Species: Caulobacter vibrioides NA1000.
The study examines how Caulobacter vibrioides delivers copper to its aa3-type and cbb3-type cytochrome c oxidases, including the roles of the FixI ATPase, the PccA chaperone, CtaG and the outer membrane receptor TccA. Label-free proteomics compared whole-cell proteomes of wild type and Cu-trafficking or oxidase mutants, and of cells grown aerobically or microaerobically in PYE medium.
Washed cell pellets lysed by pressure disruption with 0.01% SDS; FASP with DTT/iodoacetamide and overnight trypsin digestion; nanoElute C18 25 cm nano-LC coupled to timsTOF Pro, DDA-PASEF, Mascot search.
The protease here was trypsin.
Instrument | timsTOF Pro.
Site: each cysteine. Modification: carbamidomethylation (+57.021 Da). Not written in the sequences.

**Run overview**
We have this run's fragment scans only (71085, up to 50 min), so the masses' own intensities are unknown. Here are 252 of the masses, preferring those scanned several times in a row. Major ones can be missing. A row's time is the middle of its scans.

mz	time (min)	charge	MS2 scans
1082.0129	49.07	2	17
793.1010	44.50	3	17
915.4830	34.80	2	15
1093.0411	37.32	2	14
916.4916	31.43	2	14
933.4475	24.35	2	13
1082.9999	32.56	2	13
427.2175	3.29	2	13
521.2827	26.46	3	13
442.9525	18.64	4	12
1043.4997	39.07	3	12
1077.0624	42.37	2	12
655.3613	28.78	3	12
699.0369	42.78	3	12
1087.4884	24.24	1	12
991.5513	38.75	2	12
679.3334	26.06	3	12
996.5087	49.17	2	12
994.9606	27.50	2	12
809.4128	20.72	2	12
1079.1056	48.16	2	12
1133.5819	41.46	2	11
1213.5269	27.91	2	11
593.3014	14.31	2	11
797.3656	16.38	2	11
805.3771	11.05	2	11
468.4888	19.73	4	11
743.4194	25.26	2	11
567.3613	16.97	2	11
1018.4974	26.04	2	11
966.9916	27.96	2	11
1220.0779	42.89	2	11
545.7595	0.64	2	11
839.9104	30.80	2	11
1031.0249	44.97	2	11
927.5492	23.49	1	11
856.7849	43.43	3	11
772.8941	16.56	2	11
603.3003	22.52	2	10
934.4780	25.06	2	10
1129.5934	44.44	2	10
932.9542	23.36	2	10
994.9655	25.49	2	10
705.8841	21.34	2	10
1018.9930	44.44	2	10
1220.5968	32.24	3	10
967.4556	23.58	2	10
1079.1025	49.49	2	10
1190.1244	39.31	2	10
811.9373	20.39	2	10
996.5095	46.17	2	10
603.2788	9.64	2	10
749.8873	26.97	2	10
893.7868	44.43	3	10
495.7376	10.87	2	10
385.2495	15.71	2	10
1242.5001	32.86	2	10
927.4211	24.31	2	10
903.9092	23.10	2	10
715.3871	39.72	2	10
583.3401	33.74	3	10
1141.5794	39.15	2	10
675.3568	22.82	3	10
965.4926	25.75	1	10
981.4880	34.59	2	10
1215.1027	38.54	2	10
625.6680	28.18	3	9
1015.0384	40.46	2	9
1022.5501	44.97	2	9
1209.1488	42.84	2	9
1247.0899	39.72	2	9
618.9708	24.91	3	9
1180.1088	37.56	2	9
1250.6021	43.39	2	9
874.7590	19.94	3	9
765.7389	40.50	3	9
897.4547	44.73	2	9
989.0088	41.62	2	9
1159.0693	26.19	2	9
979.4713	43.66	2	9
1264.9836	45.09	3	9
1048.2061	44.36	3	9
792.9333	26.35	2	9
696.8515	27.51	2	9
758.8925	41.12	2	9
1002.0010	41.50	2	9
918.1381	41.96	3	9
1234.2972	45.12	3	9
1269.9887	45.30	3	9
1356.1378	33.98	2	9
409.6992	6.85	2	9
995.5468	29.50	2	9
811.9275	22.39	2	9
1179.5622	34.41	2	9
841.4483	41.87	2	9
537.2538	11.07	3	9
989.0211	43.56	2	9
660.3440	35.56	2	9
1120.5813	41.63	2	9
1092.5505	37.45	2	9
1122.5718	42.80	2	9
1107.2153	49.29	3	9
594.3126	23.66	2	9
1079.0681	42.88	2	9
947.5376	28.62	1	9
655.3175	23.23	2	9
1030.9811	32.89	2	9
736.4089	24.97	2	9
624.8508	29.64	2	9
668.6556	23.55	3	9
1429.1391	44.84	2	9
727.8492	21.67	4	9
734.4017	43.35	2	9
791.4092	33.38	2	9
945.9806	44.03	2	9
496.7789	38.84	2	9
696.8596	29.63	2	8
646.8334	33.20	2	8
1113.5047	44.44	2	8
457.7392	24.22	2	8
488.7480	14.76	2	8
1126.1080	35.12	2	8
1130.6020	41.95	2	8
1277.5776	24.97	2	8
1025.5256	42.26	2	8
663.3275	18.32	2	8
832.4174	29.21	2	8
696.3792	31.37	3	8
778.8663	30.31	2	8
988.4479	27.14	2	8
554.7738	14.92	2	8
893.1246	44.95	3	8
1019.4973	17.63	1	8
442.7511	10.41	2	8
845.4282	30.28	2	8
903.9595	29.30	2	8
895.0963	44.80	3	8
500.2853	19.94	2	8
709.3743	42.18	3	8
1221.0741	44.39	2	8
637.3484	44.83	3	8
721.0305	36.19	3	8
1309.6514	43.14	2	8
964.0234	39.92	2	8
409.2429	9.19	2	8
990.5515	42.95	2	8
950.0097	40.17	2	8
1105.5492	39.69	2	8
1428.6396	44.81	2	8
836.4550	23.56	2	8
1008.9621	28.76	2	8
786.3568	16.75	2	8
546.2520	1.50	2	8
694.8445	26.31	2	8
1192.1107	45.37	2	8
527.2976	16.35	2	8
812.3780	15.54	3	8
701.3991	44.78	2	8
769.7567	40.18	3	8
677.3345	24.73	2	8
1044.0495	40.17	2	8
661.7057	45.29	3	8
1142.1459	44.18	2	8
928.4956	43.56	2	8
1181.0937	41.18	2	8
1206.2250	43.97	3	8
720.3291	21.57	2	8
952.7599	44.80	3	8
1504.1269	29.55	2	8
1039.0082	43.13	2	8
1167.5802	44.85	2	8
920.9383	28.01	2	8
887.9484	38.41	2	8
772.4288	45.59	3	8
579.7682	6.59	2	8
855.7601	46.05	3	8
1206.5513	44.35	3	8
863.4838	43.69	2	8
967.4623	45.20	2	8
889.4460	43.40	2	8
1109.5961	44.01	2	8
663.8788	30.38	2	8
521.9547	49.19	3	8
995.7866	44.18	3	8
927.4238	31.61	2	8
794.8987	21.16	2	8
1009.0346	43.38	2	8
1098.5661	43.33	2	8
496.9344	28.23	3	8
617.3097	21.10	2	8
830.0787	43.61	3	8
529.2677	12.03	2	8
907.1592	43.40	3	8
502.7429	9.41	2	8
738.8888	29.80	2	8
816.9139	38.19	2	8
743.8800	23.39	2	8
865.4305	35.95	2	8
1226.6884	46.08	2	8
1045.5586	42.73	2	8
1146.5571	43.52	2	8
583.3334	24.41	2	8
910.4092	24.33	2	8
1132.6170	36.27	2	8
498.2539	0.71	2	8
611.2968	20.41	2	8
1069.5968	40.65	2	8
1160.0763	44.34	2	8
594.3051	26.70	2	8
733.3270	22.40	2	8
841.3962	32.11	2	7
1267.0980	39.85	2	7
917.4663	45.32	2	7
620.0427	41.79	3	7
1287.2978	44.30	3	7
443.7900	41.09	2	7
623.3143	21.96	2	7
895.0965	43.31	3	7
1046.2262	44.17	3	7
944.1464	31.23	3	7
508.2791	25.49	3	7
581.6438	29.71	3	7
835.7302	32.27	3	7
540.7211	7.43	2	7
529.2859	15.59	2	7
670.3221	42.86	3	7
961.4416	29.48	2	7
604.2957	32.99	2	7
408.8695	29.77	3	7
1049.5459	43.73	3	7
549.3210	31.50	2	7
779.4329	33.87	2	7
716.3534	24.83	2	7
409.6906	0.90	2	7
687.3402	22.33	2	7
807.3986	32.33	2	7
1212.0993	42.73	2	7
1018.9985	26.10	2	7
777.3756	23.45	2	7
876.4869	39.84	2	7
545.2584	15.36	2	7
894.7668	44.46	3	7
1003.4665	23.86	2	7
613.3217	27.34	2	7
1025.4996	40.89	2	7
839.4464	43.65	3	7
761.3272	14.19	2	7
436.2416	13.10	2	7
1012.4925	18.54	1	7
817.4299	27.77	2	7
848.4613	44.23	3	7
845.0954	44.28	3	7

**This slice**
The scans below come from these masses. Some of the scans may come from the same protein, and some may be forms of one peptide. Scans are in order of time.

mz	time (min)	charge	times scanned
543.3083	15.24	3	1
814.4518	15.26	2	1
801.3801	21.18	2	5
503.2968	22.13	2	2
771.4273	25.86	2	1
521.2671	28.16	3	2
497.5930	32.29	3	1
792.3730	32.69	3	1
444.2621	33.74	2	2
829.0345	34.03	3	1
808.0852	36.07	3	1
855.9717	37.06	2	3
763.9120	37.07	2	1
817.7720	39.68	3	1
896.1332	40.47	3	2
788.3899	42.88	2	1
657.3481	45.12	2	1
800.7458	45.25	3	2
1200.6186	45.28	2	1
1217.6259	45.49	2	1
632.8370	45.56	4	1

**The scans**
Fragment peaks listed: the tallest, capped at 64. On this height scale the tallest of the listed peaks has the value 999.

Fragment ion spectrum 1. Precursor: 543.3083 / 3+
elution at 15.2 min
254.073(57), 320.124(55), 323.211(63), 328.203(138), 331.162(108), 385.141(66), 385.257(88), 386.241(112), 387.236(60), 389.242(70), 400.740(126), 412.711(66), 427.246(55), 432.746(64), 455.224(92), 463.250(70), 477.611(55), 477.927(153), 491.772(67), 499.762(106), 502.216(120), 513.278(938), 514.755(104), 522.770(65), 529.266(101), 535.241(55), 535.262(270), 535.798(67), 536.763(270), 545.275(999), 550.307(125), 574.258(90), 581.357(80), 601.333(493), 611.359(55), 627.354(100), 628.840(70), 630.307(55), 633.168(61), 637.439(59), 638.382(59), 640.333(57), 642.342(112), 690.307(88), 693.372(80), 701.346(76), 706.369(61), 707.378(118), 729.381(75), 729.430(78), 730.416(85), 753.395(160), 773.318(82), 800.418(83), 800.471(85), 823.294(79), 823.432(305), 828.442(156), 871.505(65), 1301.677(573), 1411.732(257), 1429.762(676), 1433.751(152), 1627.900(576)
Marked peaks: 386.241 (y4), 601.333 (y7), 729.430 (y8), 800.471 (y9), 400.740 (y9²⁺), 871.505 (y10), 550.307 (y12²⁺), 1301.677 (y14), 1429.762 (y15), 828.442 (b8), 427.246 (y10-H2O²⁺), 491.772 (y11-H2O²⁺), 642.342 (y14-H2O²⁺), 1411.732 (y15-H2O), 706.369 (y15-H2O²⁺), 1627.900 (precursor), 331.162 (internal KSD)
Top hit: VVKSDVEAAKSGAPAAK, almost certain, 99%
From: Acetyltransferase component of pyruvate dehydrogenase complex (CCNA_01803, A0A0H3C893)

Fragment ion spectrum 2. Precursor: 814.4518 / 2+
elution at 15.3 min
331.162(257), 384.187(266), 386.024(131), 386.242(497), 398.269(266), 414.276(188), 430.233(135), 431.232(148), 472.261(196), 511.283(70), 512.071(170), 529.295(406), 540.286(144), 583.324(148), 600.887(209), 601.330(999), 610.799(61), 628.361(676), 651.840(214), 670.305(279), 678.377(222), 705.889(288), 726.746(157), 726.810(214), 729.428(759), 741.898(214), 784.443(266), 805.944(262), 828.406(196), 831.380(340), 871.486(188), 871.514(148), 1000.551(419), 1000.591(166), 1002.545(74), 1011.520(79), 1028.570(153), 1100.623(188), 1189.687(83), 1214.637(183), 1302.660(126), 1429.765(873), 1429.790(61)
Same neutral mass as scan 1, in a different charge state and at about the same time. The peaks in common include scan 1's y4, y7, y8, y10 and y15.
Marked peaks: 386.242 (y4), 601.330 (y7), 729.428 (y8), 871.486 (y10), 1000.551 (y11), 1214.637 (y13), 1429.765 (y15), 414.276 (b4), 529.295 (b5), 628.361 (b6), 705.889 (b15²⁺), 583.324 (y7-H2O), 511.283 (b5-H2O), 805.944 (precursor-NH3²⁺), 331.162 (internal KSD), 430.233 (internal VKSD)
Top hit: VVKSDVEAAKSGAPAAK, almost certain, 99%
From: Acetyltransferase component of pyruvate dehydrogenase complex (CCNA_01803, A0A0H3C893)

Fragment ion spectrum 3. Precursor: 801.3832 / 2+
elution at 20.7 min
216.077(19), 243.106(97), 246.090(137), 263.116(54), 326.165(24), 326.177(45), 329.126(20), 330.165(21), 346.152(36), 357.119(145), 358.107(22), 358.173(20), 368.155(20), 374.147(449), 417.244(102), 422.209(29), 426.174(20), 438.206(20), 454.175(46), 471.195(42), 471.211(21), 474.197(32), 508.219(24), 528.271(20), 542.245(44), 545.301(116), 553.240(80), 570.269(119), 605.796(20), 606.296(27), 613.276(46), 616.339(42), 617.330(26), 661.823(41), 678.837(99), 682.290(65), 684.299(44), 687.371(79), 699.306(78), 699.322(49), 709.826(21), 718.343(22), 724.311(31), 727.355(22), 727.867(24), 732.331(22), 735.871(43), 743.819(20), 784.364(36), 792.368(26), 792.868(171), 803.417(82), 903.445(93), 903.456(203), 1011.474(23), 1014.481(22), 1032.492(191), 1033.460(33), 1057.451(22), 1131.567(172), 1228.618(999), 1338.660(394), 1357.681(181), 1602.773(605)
Marked peaks: 417.244 (y4), 545.301 (y5), 616.339 (y6), 687.371 (y7), 903.456 (y9), 1032.492 (y10), 1131.567 (y11), 1228.618 (y12), 678.837 (y13²⁺), 735.871 (y14²⁺), 246.090 (b2), 374.147 (b3), 471.195 (b4), 570.269 (b5), 699.306 (b6), 1057.451 (b10), 528.271 (y5-NH3), 1014.481 (y10-H2O), 605.796 (y12-H2O²⁺), 606.296 (y12-NH3²⁺), 1338.660 (y13-H2O), 727.355 (y14-NH3²⁺), 357.119 (b3-NH3), 454.175 (b4-NH3), 553.240 (b5-NH3), 682.290 (b6-NH3), 346.152 (a3), 792.368 (precursor-H2O²⁺), 792.868 (precursor-NH3²⁺), 243.106 (internal NQ), 330.165 (internal VET), 542.245 (internal PVETD)
Top hit: MNQPVETDAAQQAAK, almost certain, 99%
From: Uncharacterized protein (CCNA_03515, A0A0H3CCG4)

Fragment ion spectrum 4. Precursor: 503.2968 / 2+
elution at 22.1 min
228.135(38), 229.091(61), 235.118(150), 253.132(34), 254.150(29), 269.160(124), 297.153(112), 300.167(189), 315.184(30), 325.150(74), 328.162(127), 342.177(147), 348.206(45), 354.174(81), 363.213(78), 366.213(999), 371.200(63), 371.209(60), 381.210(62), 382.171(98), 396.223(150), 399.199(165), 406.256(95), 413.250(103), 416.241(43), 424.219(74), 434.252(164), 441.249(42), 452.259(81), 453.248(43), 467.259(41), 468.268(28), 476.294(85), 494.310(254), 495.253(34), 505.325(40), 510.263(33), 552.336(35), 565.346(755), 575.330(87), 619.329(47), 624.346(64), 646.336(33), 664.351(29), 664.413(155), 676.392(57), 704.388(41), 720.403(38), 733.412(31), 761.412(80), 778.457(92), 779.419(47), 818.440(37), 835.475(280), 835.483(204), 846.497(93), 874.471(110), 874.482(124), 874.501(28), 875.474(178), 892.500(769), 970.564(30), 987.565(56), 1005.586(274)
Marked peaks: 269.160 (y2), 366.213 (y3), 494.310 (y4), 565.346 (y5), 664.413 (y6), 778.457 (y7), 835.475 (y8), 892.500 (y9), 228.135 (b3), 342.177 (b4), 441.249 (b5), 874.482 (b9), 348.206 (y3-H2O), 875.474 (y9-NH3), 325.150 (b4-NH3), 424.219 (b5-NH3), 495.253 (b6-NH3), 720.403 (b8-NH3), 413.250 (a5), 846.497 (a9), 1005.586 (precursor), 229.091 (internal GGN), 235.118 (internal PH), 328.162 (internal GGNV), 363.213 (internal KPH), 434.252 (internal AKPH)
Top hit: LGGNVAKPHI, almost certain, 99%
From: Uncharacterized protein (CCNA_03515, A0A0H3CCG4)

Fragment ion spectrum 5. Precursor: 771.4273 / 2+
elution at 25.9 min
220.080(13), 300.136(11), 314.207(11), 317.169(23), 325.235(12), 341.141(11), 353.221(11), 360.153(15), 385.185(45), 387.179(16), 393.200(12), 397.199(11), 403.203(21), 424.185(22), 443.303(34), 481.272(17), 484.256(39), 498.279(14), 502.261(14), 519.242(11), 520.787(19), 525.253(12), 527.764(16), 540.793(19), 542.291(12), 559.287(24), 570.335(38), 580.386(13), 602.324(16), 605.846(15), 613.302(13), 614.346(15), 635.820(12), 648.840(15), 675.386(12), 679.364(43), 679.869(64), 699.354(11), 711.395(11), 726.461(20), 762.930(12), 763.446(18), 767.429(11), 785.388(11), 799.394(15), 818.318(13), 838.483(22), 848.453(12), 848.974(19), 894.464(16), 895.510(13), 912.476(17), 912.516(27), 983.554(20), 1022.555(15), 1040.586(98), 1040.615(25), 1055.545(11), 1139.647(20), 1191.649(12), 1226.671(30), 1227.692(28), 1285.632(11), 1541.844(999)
Marked peaks: 726.461 (y6), 912.516 (y8), 983.554 (y9), 1040.586 (y10), 520.787 (y10²⁺), 1139.647 (y11), 570.335 (y11²⁺), 1226.671 (y12), 679.364 (y13²⁺), 403.203 (b4), 502.261 (b5), 559.287 (b6), 648.840 (b13²⁺), 838.483 (y7-NH3), 895.510 (y8-NH3), 1022.555 (y10-H2O), 385.185 (b4-H2O), 484.256 (b5-H2O), 1541.844 (precursor), 679.869 (y13²⁺ iso1)
Top hit: AIMSVGAGEQRPVVK, almost certain, 99%
From: Acetyltransferase component of pyruvate dehydrogenase complex (CCNA_01803, A0A0H3C893)

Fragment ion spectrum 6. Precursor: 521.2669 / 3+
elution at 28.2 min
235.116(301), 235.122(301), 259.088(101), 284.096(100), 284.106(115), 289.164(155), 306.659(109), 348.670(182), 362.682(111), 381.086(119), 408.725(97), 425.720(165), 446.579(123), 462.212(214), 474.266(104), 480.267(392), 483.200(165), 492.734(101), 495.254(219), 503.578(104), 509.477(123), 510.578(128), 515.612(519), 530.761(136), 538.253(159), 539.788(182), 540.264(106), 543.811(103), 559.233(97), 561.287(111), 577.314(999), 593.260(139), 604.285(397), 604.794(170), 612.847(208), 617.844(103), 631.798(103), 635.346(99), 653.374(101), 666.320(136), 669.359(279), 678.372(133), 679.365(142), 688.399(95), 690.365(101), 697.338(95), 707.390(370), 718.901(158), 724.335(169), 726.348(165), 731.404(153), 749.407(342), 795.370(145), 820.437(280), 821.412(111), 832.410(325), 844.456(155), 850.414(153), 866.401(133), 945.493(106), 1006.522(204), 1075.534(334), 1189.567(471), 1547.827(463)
Marked peaks: 480.267 (y4), 577.314 (y5), 289.164 (y5²⁺), 678.372 (y6), 749.407 (y7), 820.437 (y8), 1006.522 (y9), 731.404 (y7-H2O), 495.254 (y9-NH3²⁺), 538.253 (b5-H2O), 724.335 (b6-H2O), 795.370 (b7-H2O), 866.401 (b8-H2O)
Top hit: QALENWAATPHAPR, highly likely, 90%
From: CHASE2 membrane receptor (CCNA_00635, A0A0H3C5X1)

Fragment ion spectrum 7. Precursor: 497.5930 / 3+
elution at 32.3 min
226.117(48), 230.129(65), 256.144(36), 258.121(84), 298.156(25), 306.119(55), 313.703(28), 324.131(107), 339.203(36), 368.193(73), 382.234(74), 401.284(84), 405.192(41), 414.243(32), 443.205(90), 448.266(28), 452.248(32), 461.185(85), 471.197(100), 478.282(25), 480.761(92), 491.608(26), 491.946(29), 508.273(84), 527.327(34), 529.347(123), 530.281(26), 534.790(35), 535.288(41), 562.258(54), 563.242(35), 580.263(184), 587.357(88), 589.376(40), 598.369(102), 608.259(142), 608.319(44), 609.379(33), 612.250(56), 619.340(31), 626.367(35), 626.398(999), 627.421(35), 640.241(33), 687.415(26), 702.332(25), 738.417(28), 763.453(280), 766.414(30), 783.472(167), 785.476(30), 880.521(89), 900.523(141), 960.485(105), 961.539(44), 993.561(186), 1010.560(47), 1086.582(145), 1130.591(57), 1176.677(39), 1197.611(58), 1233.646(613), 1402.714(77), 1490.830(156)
Marked peaks: 401.284 (y3), 529.347 (y4), 626.398 (y5), 313.703 (y5²⁺), 763.453 (y6), 382.234 (y6²⁺), 900.523 (y7), 508.273 (y8²⁺), 1086.582 (y9), 1233.646 (y10), 258.121 (b2), 405.192 (b3), 609.379 (y5-NH3), 534.790 (y9-H2O²⁺), 535.288 (y9-NH3²⁺), 608.319 (y10-H2O²⁺), 1402.714 (y11-NH3), 230.129 (a2), 226.117 (internal PQ), 324.131 (internal ADH), 339.203 (internal PQI), 471.197 (internal FADH)
Top hit: AWFADHHPQILR, almost certain, 99%
From: Glycerophosphoryl diester phosphodiesterase (CCNA_02240, A0A0H3C9X0)

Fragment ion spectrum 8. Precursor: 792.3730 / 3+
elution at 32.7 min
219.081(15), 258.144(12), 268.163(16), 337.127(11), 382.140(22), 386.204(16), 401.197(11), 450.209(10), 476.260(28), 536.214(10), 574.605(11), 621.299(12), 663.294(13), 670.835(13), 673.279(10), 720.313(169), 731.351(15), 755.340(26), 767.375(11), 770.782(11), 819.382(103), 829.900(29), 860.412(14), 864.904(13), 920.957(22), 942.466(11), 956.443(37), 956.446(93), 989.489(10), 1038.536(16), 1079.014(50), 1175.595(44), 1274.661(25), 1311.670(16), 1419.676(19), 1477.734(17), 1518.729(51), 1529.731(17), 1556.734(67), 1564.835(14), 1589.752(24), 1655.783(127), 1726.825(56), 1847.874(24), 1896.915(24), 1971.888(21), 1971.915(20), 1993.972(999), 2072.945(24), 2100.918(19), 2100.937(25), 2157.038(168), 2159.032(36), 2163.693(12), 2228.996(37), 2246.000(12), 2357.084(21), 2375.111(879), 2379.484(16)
Marked peaks: no ion series assigned
Top hit: no confident match

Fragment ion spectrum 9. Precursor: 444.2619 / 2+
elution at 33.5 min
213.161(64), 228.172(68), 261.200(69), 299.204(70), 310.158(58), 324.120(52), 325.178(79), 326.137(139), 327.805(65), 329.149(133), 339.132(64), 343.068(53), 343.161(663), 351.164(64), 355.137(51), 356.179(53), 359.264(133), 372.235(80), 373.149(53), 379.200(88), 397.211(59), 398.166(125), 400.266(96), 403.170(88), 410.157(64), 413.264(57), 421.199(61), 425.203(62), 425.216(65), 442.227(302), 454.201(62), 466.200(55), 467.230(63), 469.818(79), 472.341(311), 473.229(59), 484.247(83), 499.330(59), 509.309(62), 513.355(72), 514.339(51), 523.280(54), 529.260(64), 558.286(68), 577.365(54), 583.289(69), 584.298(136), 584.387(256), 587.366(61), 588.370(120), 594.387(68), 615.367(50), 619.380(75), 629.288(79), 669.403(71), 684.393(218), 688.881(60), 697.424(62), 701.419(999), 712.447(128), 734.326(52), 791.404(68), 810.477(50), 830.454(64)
Marked peaks: 359.264 (y3), 472.341 (y4), 587.366 (y5), 701.419 (y6), 529.260 (b5), 684.393 (y6-NH3), 398.166 (b4-H2O), 343.161 (internal NDI), 442.227 (internal VNDI)
Top hit: SVNDIVIK, almost certain, 98%
From: Acetyltransferase component of pyruvate dehydrogenase complex (CCNA_01803, A0A0H3C893)

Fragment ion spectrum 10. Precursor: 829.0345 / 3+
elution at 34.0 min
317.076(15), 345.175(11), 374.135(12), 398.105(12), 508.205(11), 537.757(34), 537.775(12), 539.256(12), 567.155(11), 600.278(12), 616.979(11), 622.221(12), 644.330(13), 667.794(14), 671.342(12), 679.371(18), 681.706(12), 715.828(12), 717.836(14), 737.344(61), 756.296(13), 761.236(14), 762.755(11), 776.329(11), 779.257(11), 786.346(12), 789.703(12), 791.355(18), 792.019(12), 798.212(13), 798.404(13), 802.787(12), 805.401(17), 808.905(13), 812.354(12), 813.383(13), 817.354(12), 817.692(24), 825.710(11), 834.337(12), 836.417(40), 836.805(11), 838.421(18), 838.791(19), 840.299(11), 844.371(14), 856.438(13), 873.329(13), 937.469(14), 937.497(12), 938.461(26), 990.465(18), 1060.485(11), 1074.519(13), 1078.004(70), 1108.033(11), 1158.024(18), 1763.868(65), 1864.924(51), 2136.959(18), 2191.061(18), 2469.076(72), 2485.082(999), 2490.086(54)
Marked peaks: 737.344 (y6), 836.417 (y7), 937.469 (y8), 1074.519 (y9), 537.757 (y9²⁺), 679.371 (y12²⁺), 805.401 (y14²⁺), 1763.868 (y16), 1864.924 (y17), 779.257 (b7), 2136.959 (y19-NH3), 761.236 (b7-H2O), 2485.082 (precursor)
Top hit: NGCCETGPHDLGLHTVCAVMTR, highly likely, 90%
From: DUF2237 domain-containing protein (CCNA_03775, A0A0H3CD39)

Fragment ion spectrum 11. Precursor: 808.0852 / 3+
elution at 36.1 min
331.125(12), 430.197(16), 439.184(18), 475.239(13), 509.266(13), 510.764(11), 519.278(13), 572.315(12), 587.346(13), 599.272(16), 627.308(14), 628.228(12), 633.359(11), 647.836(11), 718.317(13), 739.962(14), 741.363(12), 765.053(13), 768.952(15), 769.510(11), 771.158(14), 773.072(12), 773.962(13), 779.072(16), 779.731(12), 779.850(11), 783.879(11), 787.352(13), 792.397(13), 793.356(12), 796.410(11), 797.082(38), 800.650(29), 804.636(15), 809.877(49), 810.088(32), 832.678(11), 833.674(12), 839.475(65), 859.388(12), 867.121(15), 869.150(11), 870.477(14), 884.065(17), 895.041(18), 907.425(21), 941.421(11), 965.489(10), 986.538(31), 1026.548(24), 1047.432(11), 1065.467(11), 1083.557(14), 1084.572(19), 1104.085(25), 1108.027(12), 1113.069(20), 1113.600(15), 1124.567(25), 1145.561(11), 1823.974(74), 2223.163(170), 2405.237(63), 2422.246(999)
Marked peaks: 572.315 (y5), 839.475 (y8), 986.538 (y9), 1823.974 (y17), 1026.548 (y19²⁺), 1083.557 (y20²⁺), 2223.163 (y21), 599.272 (b6), 787.352 (b8), 792.397 (b15²⁺), 1124.567 (b22²⁺), 783.879 (b15-NH3²⁺), 2422.246 (precursor)
Top hit: AQGNDLSTPRPDLAFPGLKPGDR, highly likely, 90%
From: DUF2237 domain-containing protein (CCNA_03775, A0A0H3CD39)

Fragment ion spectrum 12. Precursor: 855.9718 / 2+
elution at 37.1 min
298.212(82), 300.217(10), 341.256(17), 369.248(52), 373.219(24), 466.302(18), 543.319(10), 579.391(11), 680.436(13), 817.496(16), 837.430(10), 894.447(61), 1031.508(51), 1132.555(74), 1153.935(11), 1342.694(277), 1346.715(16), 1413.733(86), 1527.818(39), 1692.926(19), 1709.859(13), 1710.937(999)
Marked peaks: 373.219 (y3), 543.319 (y5), 837.430 (y7), 894.447 (y8), 1031.508 (y9), 1132.555 (y10), 1342.694 (y12), 1413.733 (y13), 298.212 (b3), 369.248 (b4), 466.302 (b5), 579.391 (b6), 680.436 (b7), 817.496 (b8), 341.256 (a4), 1710.937 (precursor)
Top hit: ALLAPITHGYMAVTPR, almost certain, 99%
From: Outer membrane lipoprotein (CCNA_03806, A0A0H3CCK7)

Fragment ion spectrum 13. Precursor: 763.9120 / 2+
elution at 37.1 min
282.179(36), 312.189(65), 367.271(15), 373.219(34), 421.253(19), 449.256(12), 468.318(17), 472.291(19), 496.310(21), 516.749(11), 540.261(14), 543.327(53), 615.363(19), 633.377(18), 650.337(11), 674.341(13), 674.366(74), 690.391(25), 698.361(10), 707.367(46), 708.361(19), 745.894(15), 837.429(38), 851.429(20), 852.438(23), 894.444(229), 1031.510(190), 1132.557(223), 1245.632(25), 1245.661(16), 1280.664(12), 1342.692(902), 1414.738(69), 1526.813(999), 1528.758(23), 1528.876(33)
Relative to scan 12, this peptide measures about 184.12 Da lighter. Recurring here: that scan's y3, y5, y7, y8, y9, y10 and y12. Shifted by that mass: scan 12's b5 to 282.179 (b3 here), b7 to 496.310 (b5 here), b8 to 633.377 (b6 here).
Marked peaks: 373.219 (y3), 472.291 (y4), 543.327 (y5), 674.366 (y6), 837.429 (y7), 894.444 (y8), 1031.510 (y9), 1132.557 (y10), 1245.632 (y11), 1342.692 (y12), 707.367 (y13²⁺), 282.179 (b3), 496.310 (b5), 633.377 (b6), 690.391 (b7), 698.361 (y13-H2O²⁺), 615.363 (b6-H2O), 468.318 (a5), 1526.813 (precursor), 312.189 (internal PIT)
Top hit: LAPITHGYMAVTPR, almost certain, 99%
From: Outer membrane lipoprotein (CCNA_03806, A0A0H3CCK7)

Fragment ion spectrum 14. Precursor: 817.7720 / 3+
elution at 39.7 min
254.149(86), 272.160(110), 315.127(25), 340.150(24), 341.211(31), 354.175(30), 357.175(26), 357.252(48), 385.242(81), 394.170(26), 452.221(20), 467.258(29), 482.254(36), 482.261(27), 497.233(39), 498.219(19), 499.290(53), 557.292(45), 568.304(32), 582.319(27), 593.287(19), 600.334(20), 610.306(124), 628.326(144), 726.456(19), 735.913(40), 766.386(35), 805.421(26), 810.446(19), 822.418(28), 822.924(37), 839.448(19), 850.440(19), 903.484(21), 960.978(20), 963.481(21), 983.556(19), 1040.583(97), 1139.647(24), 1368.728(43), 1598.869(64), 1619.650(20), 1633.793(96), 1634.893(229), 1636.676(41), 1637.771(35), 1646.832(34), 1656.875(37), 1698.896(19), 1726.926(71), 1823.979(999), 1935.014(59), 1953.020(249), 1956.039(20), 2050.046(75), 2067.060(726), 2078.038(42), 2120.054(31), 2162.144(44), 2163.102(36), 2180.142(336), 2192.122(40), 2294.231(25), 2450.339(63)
Against scan 5, this peptide measures about 909.45 Da heavier. The peaks in common include that scan's y6, y9, y10 and y11.
Marked peaks: 726.456 (y6), 983.556 (y9), 1040.583 (y10), 1139.647 (y11), 735.913 (y14²⁺), 1598.869 (y16), 1726.926 (y17), 1823.979 (y18), 1953.020 (y19), 2067.060 (y20), 2180.142 (y21), 272.160 (b3), 385.242 (b4), 499.290 (b5), 628.326 (b6), 903.484 (y18-H2O²⁺), 1935.014 (y19-H2O), 2050.046 (y20-NH3), 2162.144 (y21-H2O), 2163.102 (y21-NH3), 254.149 (b3-H2O), 482.261 (b5-NH3), 963.481 (b10-H2O), 357.252 (a4), 600.334 (a6), 315.127 (internal GEQ), 354.175 (internal PQGA), 357.175 (internal INE), 467.258 (internal PQGAI)
Top hit: ASIINEPQGAIMSVGAGEQRPVVK, highly likely, 90%
From: Acetyltransferase component of pyruvate dehydrogenase complex (CCNA_01803, A0A0H3C893)

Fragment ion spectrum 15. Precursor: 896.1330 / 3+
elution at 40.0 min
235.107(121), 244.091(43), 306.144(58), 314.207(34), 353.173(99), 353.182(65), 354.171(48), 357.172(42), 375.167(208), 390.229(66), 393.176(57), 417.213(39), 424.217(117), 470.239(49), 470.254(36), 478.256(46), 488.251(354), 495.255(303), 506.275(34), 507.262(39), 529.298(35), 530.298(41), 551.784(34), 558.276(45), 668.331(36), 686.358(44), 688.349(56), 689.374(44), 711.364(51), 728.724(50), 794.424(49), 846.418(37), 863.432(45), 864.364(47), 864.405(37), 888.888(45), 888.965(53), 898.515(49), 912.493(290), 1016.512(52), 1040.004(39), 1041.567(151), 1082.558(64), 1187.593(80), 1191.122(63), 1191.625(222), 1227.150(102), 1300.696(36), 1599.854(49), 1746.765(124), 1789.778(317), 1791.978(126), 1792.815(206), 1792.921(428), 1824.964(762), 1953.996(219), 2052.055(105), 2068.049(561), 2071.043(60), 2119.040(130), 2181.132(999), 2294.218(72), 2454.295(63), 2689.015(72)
Marked peaks: 1041.567 (y10), 1599.854 (y16), 1824.964 (y18), 1953.996 (y19), 2068.049 (y20), 2181.132 (y21), 2294.218 (y22), 1191.122 (y23²⁺), 794.424 (y23³⁺), 235.107 (b2), 306.144 (b3), 393.176 (b4), 1082.558 (y21-NH3²⁺), 375.167 (b4-H2O), 488.251 (b5-H2O), 244.091 (internal NE), 314.207 (internal SII)
Top hit: SFASIINEPQGAIMSVGAGEQ(+0.98)RPVVK, more likely than not, 75%
From: Acetyltransferase component of pyruvate dehydrogenase complex (CCNA_01803, A0A0H3C893), if the peptide is right

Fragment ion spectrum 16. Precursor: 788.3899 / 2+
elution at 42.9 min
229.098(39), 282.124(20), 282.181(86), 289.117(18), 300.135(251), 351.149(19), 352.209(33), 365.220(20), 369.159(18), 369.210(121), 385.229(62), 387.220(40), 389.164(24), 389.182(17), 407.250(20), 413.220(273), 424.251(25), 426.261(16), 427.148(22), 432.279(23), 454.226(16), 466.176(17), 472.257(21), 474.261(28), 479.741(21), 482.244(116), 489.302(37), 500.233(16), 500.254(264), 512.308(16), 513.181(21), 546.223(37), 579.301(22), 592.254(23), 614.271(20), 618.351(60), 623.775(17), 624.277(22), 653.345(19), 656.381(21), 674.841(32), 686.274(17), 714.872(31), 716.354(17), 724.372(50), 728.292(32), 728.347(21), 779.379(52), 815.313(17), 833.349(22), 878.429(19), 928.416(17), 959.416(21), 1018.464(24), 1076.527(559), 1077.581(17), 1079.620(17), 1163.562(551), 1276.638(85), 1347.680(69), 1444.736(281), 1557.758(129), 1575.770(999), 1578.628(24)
Marked peaks: 432.279 (y4), 489.302 (y5), 618.351 (y6), 878.429 (y8), 1076.527 (y10), 1163.562 (y11), 1276.638 (y12), 1347.680 (y13), 1444.736 (y14), 229.098 (b2), 300.135 (b3), 413.220 (b4), 500.254 (b5), 282.124 (b3-H2O), 482.244 (b5-H2O), 579.301 (b6-H2O), 385.229 (a4), 472.257 (a5), 779.379 (precursor-H2O²⁺), 1575.770 (precursor), 282.181 (internal PAL), 369.210 (internal PALS)
Top hit: MPALSPTMEEGTLAK, almost certain, 99%
From: Acetyltransferase component of pyruvate dehydrogenase complex (CCNA_01803, A0A0H3C893)

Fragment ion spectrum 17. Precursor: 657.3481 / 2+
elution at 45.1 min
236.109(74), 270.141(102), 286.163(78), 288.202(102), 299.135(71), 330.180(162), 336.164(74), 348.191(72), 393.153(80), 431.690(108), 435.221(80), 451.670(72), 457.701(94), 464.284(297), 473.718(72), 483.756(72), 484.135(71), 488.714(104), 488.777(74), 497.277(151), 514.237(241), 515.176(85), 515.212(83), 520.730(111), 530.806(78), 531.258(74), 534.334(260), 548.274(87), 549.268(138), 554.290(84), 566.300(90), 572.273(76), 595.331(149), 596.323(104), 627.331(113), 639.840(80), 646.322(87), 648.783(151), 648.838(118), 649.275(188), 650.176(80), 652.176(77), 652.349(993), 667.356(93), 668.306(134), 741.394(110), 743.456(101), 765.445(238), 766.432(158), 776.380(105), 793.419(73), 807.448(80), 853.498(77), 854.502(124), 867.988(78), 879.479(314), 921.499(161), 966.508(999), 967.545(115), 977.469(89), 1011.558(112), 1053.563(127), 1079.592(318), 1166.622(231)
Marked peaks: 464.284 (y4), 595.331 (y5), 652.349 (y6), 765.445 (y7), 879.479 (y8), 966.508 (y9), 483.756 (y9²⁺), 1079.592 (y10), 1166.622 (y11), 348.191 (b3), 435.221 (b4), 549.268 (b5), 330.180 (b3-H2O), 531.258 (b5-H2O), 648.838 (precursor-NH3²⁺)
Top hit: FSISNLGMFGIK, almost certain, 99%
From: Acetyltransferase component of pyruvate dehydrogenase complex (CCNA_01803, A0A0H3C893)

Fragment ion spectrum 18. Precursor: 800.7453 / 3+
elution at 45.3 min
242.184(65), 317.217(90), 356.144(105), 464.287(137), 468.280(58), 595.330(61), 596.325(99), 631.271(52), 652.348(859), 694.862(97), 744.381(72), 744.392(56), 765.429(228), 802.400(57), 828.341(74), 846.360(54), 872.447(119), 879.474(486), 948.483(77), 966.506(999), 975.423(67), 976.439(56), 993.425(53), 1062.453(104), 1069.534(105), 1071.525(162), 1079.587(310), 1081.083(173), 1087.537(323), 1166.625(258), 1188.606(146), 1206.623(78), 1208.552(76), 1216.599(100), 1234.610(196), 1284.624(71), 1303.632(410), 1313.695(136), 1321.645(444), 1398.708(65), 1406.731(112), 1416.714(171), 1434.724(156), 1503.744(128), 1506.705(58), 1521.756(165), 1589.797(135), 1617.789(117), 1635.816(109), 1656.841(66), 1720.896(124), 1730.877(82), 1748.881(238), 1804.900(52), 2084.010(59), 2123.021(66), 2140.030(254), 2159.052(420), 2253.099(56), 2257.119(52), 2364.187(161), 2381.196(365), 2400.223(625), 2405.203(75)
Compared with scan 17, this peptide measures about 1086.53 Da heavier. The peaks in common include that scan's y4, y5, y6, y7, y8, y9, y10 and y11. Shifted by that mass: that scan's b3 to 1434.724 (b13 here), b4 to 1521.756 (b14 here), b5 to 1635.816 (b15 here).
Marked peaks: 317.217 (y3), 464.287 (y4), 595.330 (y5), 652.348 (y6), 765.429 (y7), 879.474 (y8), 966.506 (y9), 1079.587 (y10), 1166.625 (y11), 1313.695 (y12), 1656.841 (y16), 2159.052 (y20), 242.184 (b2), 468.280 (b4), 744.392 (b6), 872.447 (b7), 1087.537 (b10), 1234.610 (b11), 1321.645 (b12), 1434.724 (b13), 1521.756 (b14), 1635.816 (b15), 1748.881 (b16), 2084.010 (b19), 948.483 (y9-H2O), 1071.525 (y20-NH3²⁺), 1069.534 (b10-H2O), 1216.599 (b11-H2O), 1303.632 (b12-H2O), 1416.714 (b13-H2O), 1503.744 (b14-H2O), 1617.789 (b15-H2O), 1730.877 (b16-H2O), 2123.021 (b20-H2O), 1406.731 (a13), 1720.896 (a16), 2400.223 (precursor), 356.144 (internal PEE), 631.271 (internal PEEFQ)
Top hit: LKPEEFQGGTFSISNLGMFGIK, almost certain, 99%
From: Acetyltransferase component of pyruvate dehydrogenase complex (CCNA_01803, A0A0H3C893)

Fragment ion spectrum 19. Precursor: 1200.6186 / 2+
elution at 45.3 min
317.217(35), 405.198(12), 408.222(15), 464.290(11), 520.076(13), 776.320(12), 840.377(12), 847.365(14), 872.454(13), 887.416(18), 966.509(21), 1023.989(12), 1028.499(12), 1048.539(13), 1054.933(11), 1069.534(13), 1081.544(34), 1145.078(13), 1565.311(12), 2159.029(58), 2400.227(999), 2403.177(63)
The same neutral mass as scan 18, in a different charge state and at about the same time. Shared peaks include that scan's b7, y3, y4, y9 and y20.
Marked peaks: 317.217 (y3), 464.290 (y4), 966.509 (y9), 2159.029 (y20), 872.454 (b7), 1069.534 (b10-H2O), 2400.227 (precursor)
Top hit: LKPEEFQGGTFSISNLGMFGIK, about even, 60%
From: Acetyltransferase component of pyruvate dehydrogenase complex (CCNA_01803, A0A0H3C893), if the peptide is right

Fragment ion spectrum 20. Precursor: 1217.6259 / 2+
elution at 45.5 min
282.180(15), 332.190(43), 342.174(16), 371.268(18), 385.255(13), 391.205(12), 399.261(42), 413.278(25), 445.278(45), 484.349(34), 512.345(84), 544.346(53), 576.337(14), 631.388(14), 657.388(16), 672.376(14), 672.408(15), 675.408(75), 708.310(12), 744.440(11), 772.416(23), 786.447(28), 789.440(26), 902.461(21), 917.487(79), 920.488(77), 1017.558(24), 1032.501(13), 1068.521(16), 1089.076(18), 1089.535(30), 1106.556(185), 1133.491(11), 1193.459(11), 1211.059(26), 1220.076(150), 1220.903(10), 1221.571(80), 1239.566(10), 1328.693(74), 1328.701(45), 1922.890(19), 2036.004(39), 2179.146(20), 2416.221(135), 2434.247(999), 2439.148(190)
Marked peaks: 332.190 (y3), 445.278 (y4), 544.346 (y5), 672.408 (y6), 786.447 (y7), 917.487 (y8), 1328.701 (y12), 2036.004 (y18), 399.261 (b4), 512.345 (b5), 675.408 (b6), 920.488 (b8), 1106.556 (b10), 282.180 (b3-H2O), 1089.535 (b10-NH3), 371.268 (a4), 484.349 (a5), 2434.247 (precursor), 413.278 (internal SLVI)
Top hit: VSLVIYNMGEPNTVMNQVLQGK, almost certain, 99%
From: Outer membrane lipoprotein (CCNA_03806, A0A0H3CCK7)

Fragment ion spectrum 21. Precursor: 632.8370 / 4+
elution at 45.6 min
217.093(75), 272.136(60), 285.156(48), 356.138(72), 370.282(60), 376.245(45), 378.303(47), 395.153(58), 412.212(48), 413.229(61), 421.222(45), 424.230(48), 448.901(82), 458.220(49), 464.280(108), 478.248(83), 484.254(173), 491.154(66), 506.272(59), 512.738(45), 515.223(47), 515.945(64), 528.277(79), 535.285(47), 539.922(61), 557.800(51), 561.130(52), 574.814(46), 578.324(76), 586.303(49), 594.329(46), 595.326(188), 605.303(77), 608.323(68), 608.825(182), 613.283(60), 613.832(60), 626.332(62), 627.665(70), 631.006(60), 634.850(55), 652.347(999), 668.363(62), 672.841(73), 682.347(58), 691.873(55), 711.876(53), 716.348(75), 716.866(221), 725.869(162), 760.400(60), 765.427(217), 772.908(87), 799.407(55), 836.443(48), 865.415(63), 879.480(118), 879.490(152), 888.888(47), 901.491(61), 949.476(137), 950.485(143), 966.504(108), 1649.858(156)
Against scan 18, this peptide measures about 128.10 Da heavier. Recurring here: that scan's y4, y5, y6, y7, y8 and y9. Moved by the same mass: scan 18's b2 to 370.282 (b3 here), b14 to 1649.858 (b15 here).
Marked peaks: 464.280 (y4), 595.326 (y5), 652.347 (y6), 765.427 (y7), 879.480 (y8), 966.504 (y9), 370.282 (b3), 557.800 (b10²⁺), 608.323 (b11²⁺), 1649.858 (b15), 626.332 (b17³⁺), 949.476 (y9-NH3), 574.814 (y11-H2O²⁺), 672.841 (b12-H2O²⁺), 716.866 (b13-NH3²⁺), 772.908 (b14-H2O²⁺), 285.156 (internal NLG), 950.485 (y9-NH3 iso1)
Top hit: KLKPEEFQGGTFSISNLGMFGIK, highly likely, 90%
From: Acetyltransferase component of pyruvate dehydrogenase complex (CCNA_01803, A0A0H3C893)

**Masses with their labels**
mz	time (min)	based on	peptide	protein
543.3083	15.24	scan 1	VVKSDVEAAKSGAPAAK	Acetyltransferase component of pyruvate dehydrogenase complex (A0A0H3C893)
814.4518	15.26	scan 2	VVKSDVEAAKSGAPAAK	Acetyltransferase component of pyruvate dehydrogenase complex (A0A0H3C893)
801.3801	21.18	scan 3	MNQPVETDAAQQAAK	Uncharacterized protein (A0A0H3CCG4)
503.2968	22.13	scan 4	LGGNVAKPHI	Uncharacterized protein (A0A0H3CCG4)
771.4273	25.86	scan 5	AIMSVGAGEQRPVVK	Acetyltransferase component of pyruvate dehydrogenase complex (A0A0H3C893)
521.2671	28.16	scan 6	QALENWAATPHAPR	CHASE2 membrane receptor (A0A0H3C5X1)
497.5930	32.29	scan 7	AWFADHHPQILR	Glycerophosphoryl diester phosphodiesterase (A0A0H3C9X0)
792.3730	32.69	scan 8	not assigned	-
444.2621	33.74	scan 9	SVNDIVIK	Acetyltransferase component of pyruvate dehydrogenase complex (A0A0H3C893)
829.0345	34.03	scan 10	NGCCETGPHDLGLHTVCAVMTR	DUF2237 domain-containing protein (A0A0H3CD39)
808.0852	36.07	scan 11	AQGNDLSTPRPDLAFPGLKPGDR	DUF2237 domain-containing protein (A0A0H3CD39)
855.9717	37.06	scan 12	ALLAPITHGYMAVTPR	Outer membrane lipoprotein (A0A0H3CCK7)
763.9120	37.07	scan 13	LAPITHGYMAVTPR	Outer membrane lipoprotein (A0A0H3CCK7)
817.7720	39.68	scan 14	ASIINEPQGAIMSVGAGEQRPVVK	Acetyltransferase component of pyruvate dehydrogenase complex (A0A0H3C893)
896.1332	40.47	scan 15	SFASIINEPQGAIMSVGAGEQ(+0.98)RPVVK (uncertain)	Acetyltransferase component of pyruvate dehydrogenase complex (A0A0H3C893), if the peptide is right
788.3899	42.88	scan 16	MPALSPTMEEGTLAK	Acetyltransferase component of pyruvate dehydrogenase complex (A0A0H3C893)
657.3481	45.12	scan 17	FSISNLGMFGIK	Acetyltransferase component of pyruvate dehydrogenase complex (A0A0H3C893)
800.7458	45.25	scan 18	LKPEEFQGGTFSISNLGMFGIK	Acetyltransferase component of pyruvate dehydrogenase complex (A0A0H3C893)
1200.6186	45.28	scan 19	LKPEEFQGGTFSISNLGMFGIK (uncertain)	Acetyltransferase component of pyruvate dehydrogenase complex (A0A0H3C893), if the peptide is right
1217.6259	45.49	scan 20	VSLVIYNMGEPNTVMNQVLQGK	Outer membrane lipoprotein (A0A0H3CCK7)
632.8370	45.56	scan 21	KLKPEEFQGGTFSISNLGMFGIK	Acetyltransferase component of pyruvate dehydrogenase complex (A0A0H3C893)

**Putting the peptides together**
- Scans 1, 2, 5, 9, 14, 16, 17, 18 and 21: 8 peptides of Acetyltransferase component of pyruvate dehydrogenase complex (CCNA_01803, A0A0H3C893). These scans cover residues 7-21, 153-169, 258-265, 335-357 and 360-383 of its 428 residues. Scans 15 and 19 may belong here too.
- Scans 3 and 4: 2 peptides of Uncharacterized protein (CCNA_03515, A0A0H3CCG4). These scans cover residues 1-15 and 44-53 of its 53 residues.
- Scans 10 and 11: 2 peptides of DUF2237 domain-containing protein (CCNA_03775, A0A0H3CD39). These scans cover residues 32-53 and 61-83 of its 127 residues.
- Scans 12, 13 and 20: 3 peptides of Outer membrane lipoprotein (CCNA_03806, A0A0H3CCK7). These scans cover residues 81-96 and 102-123 of its 286 residues.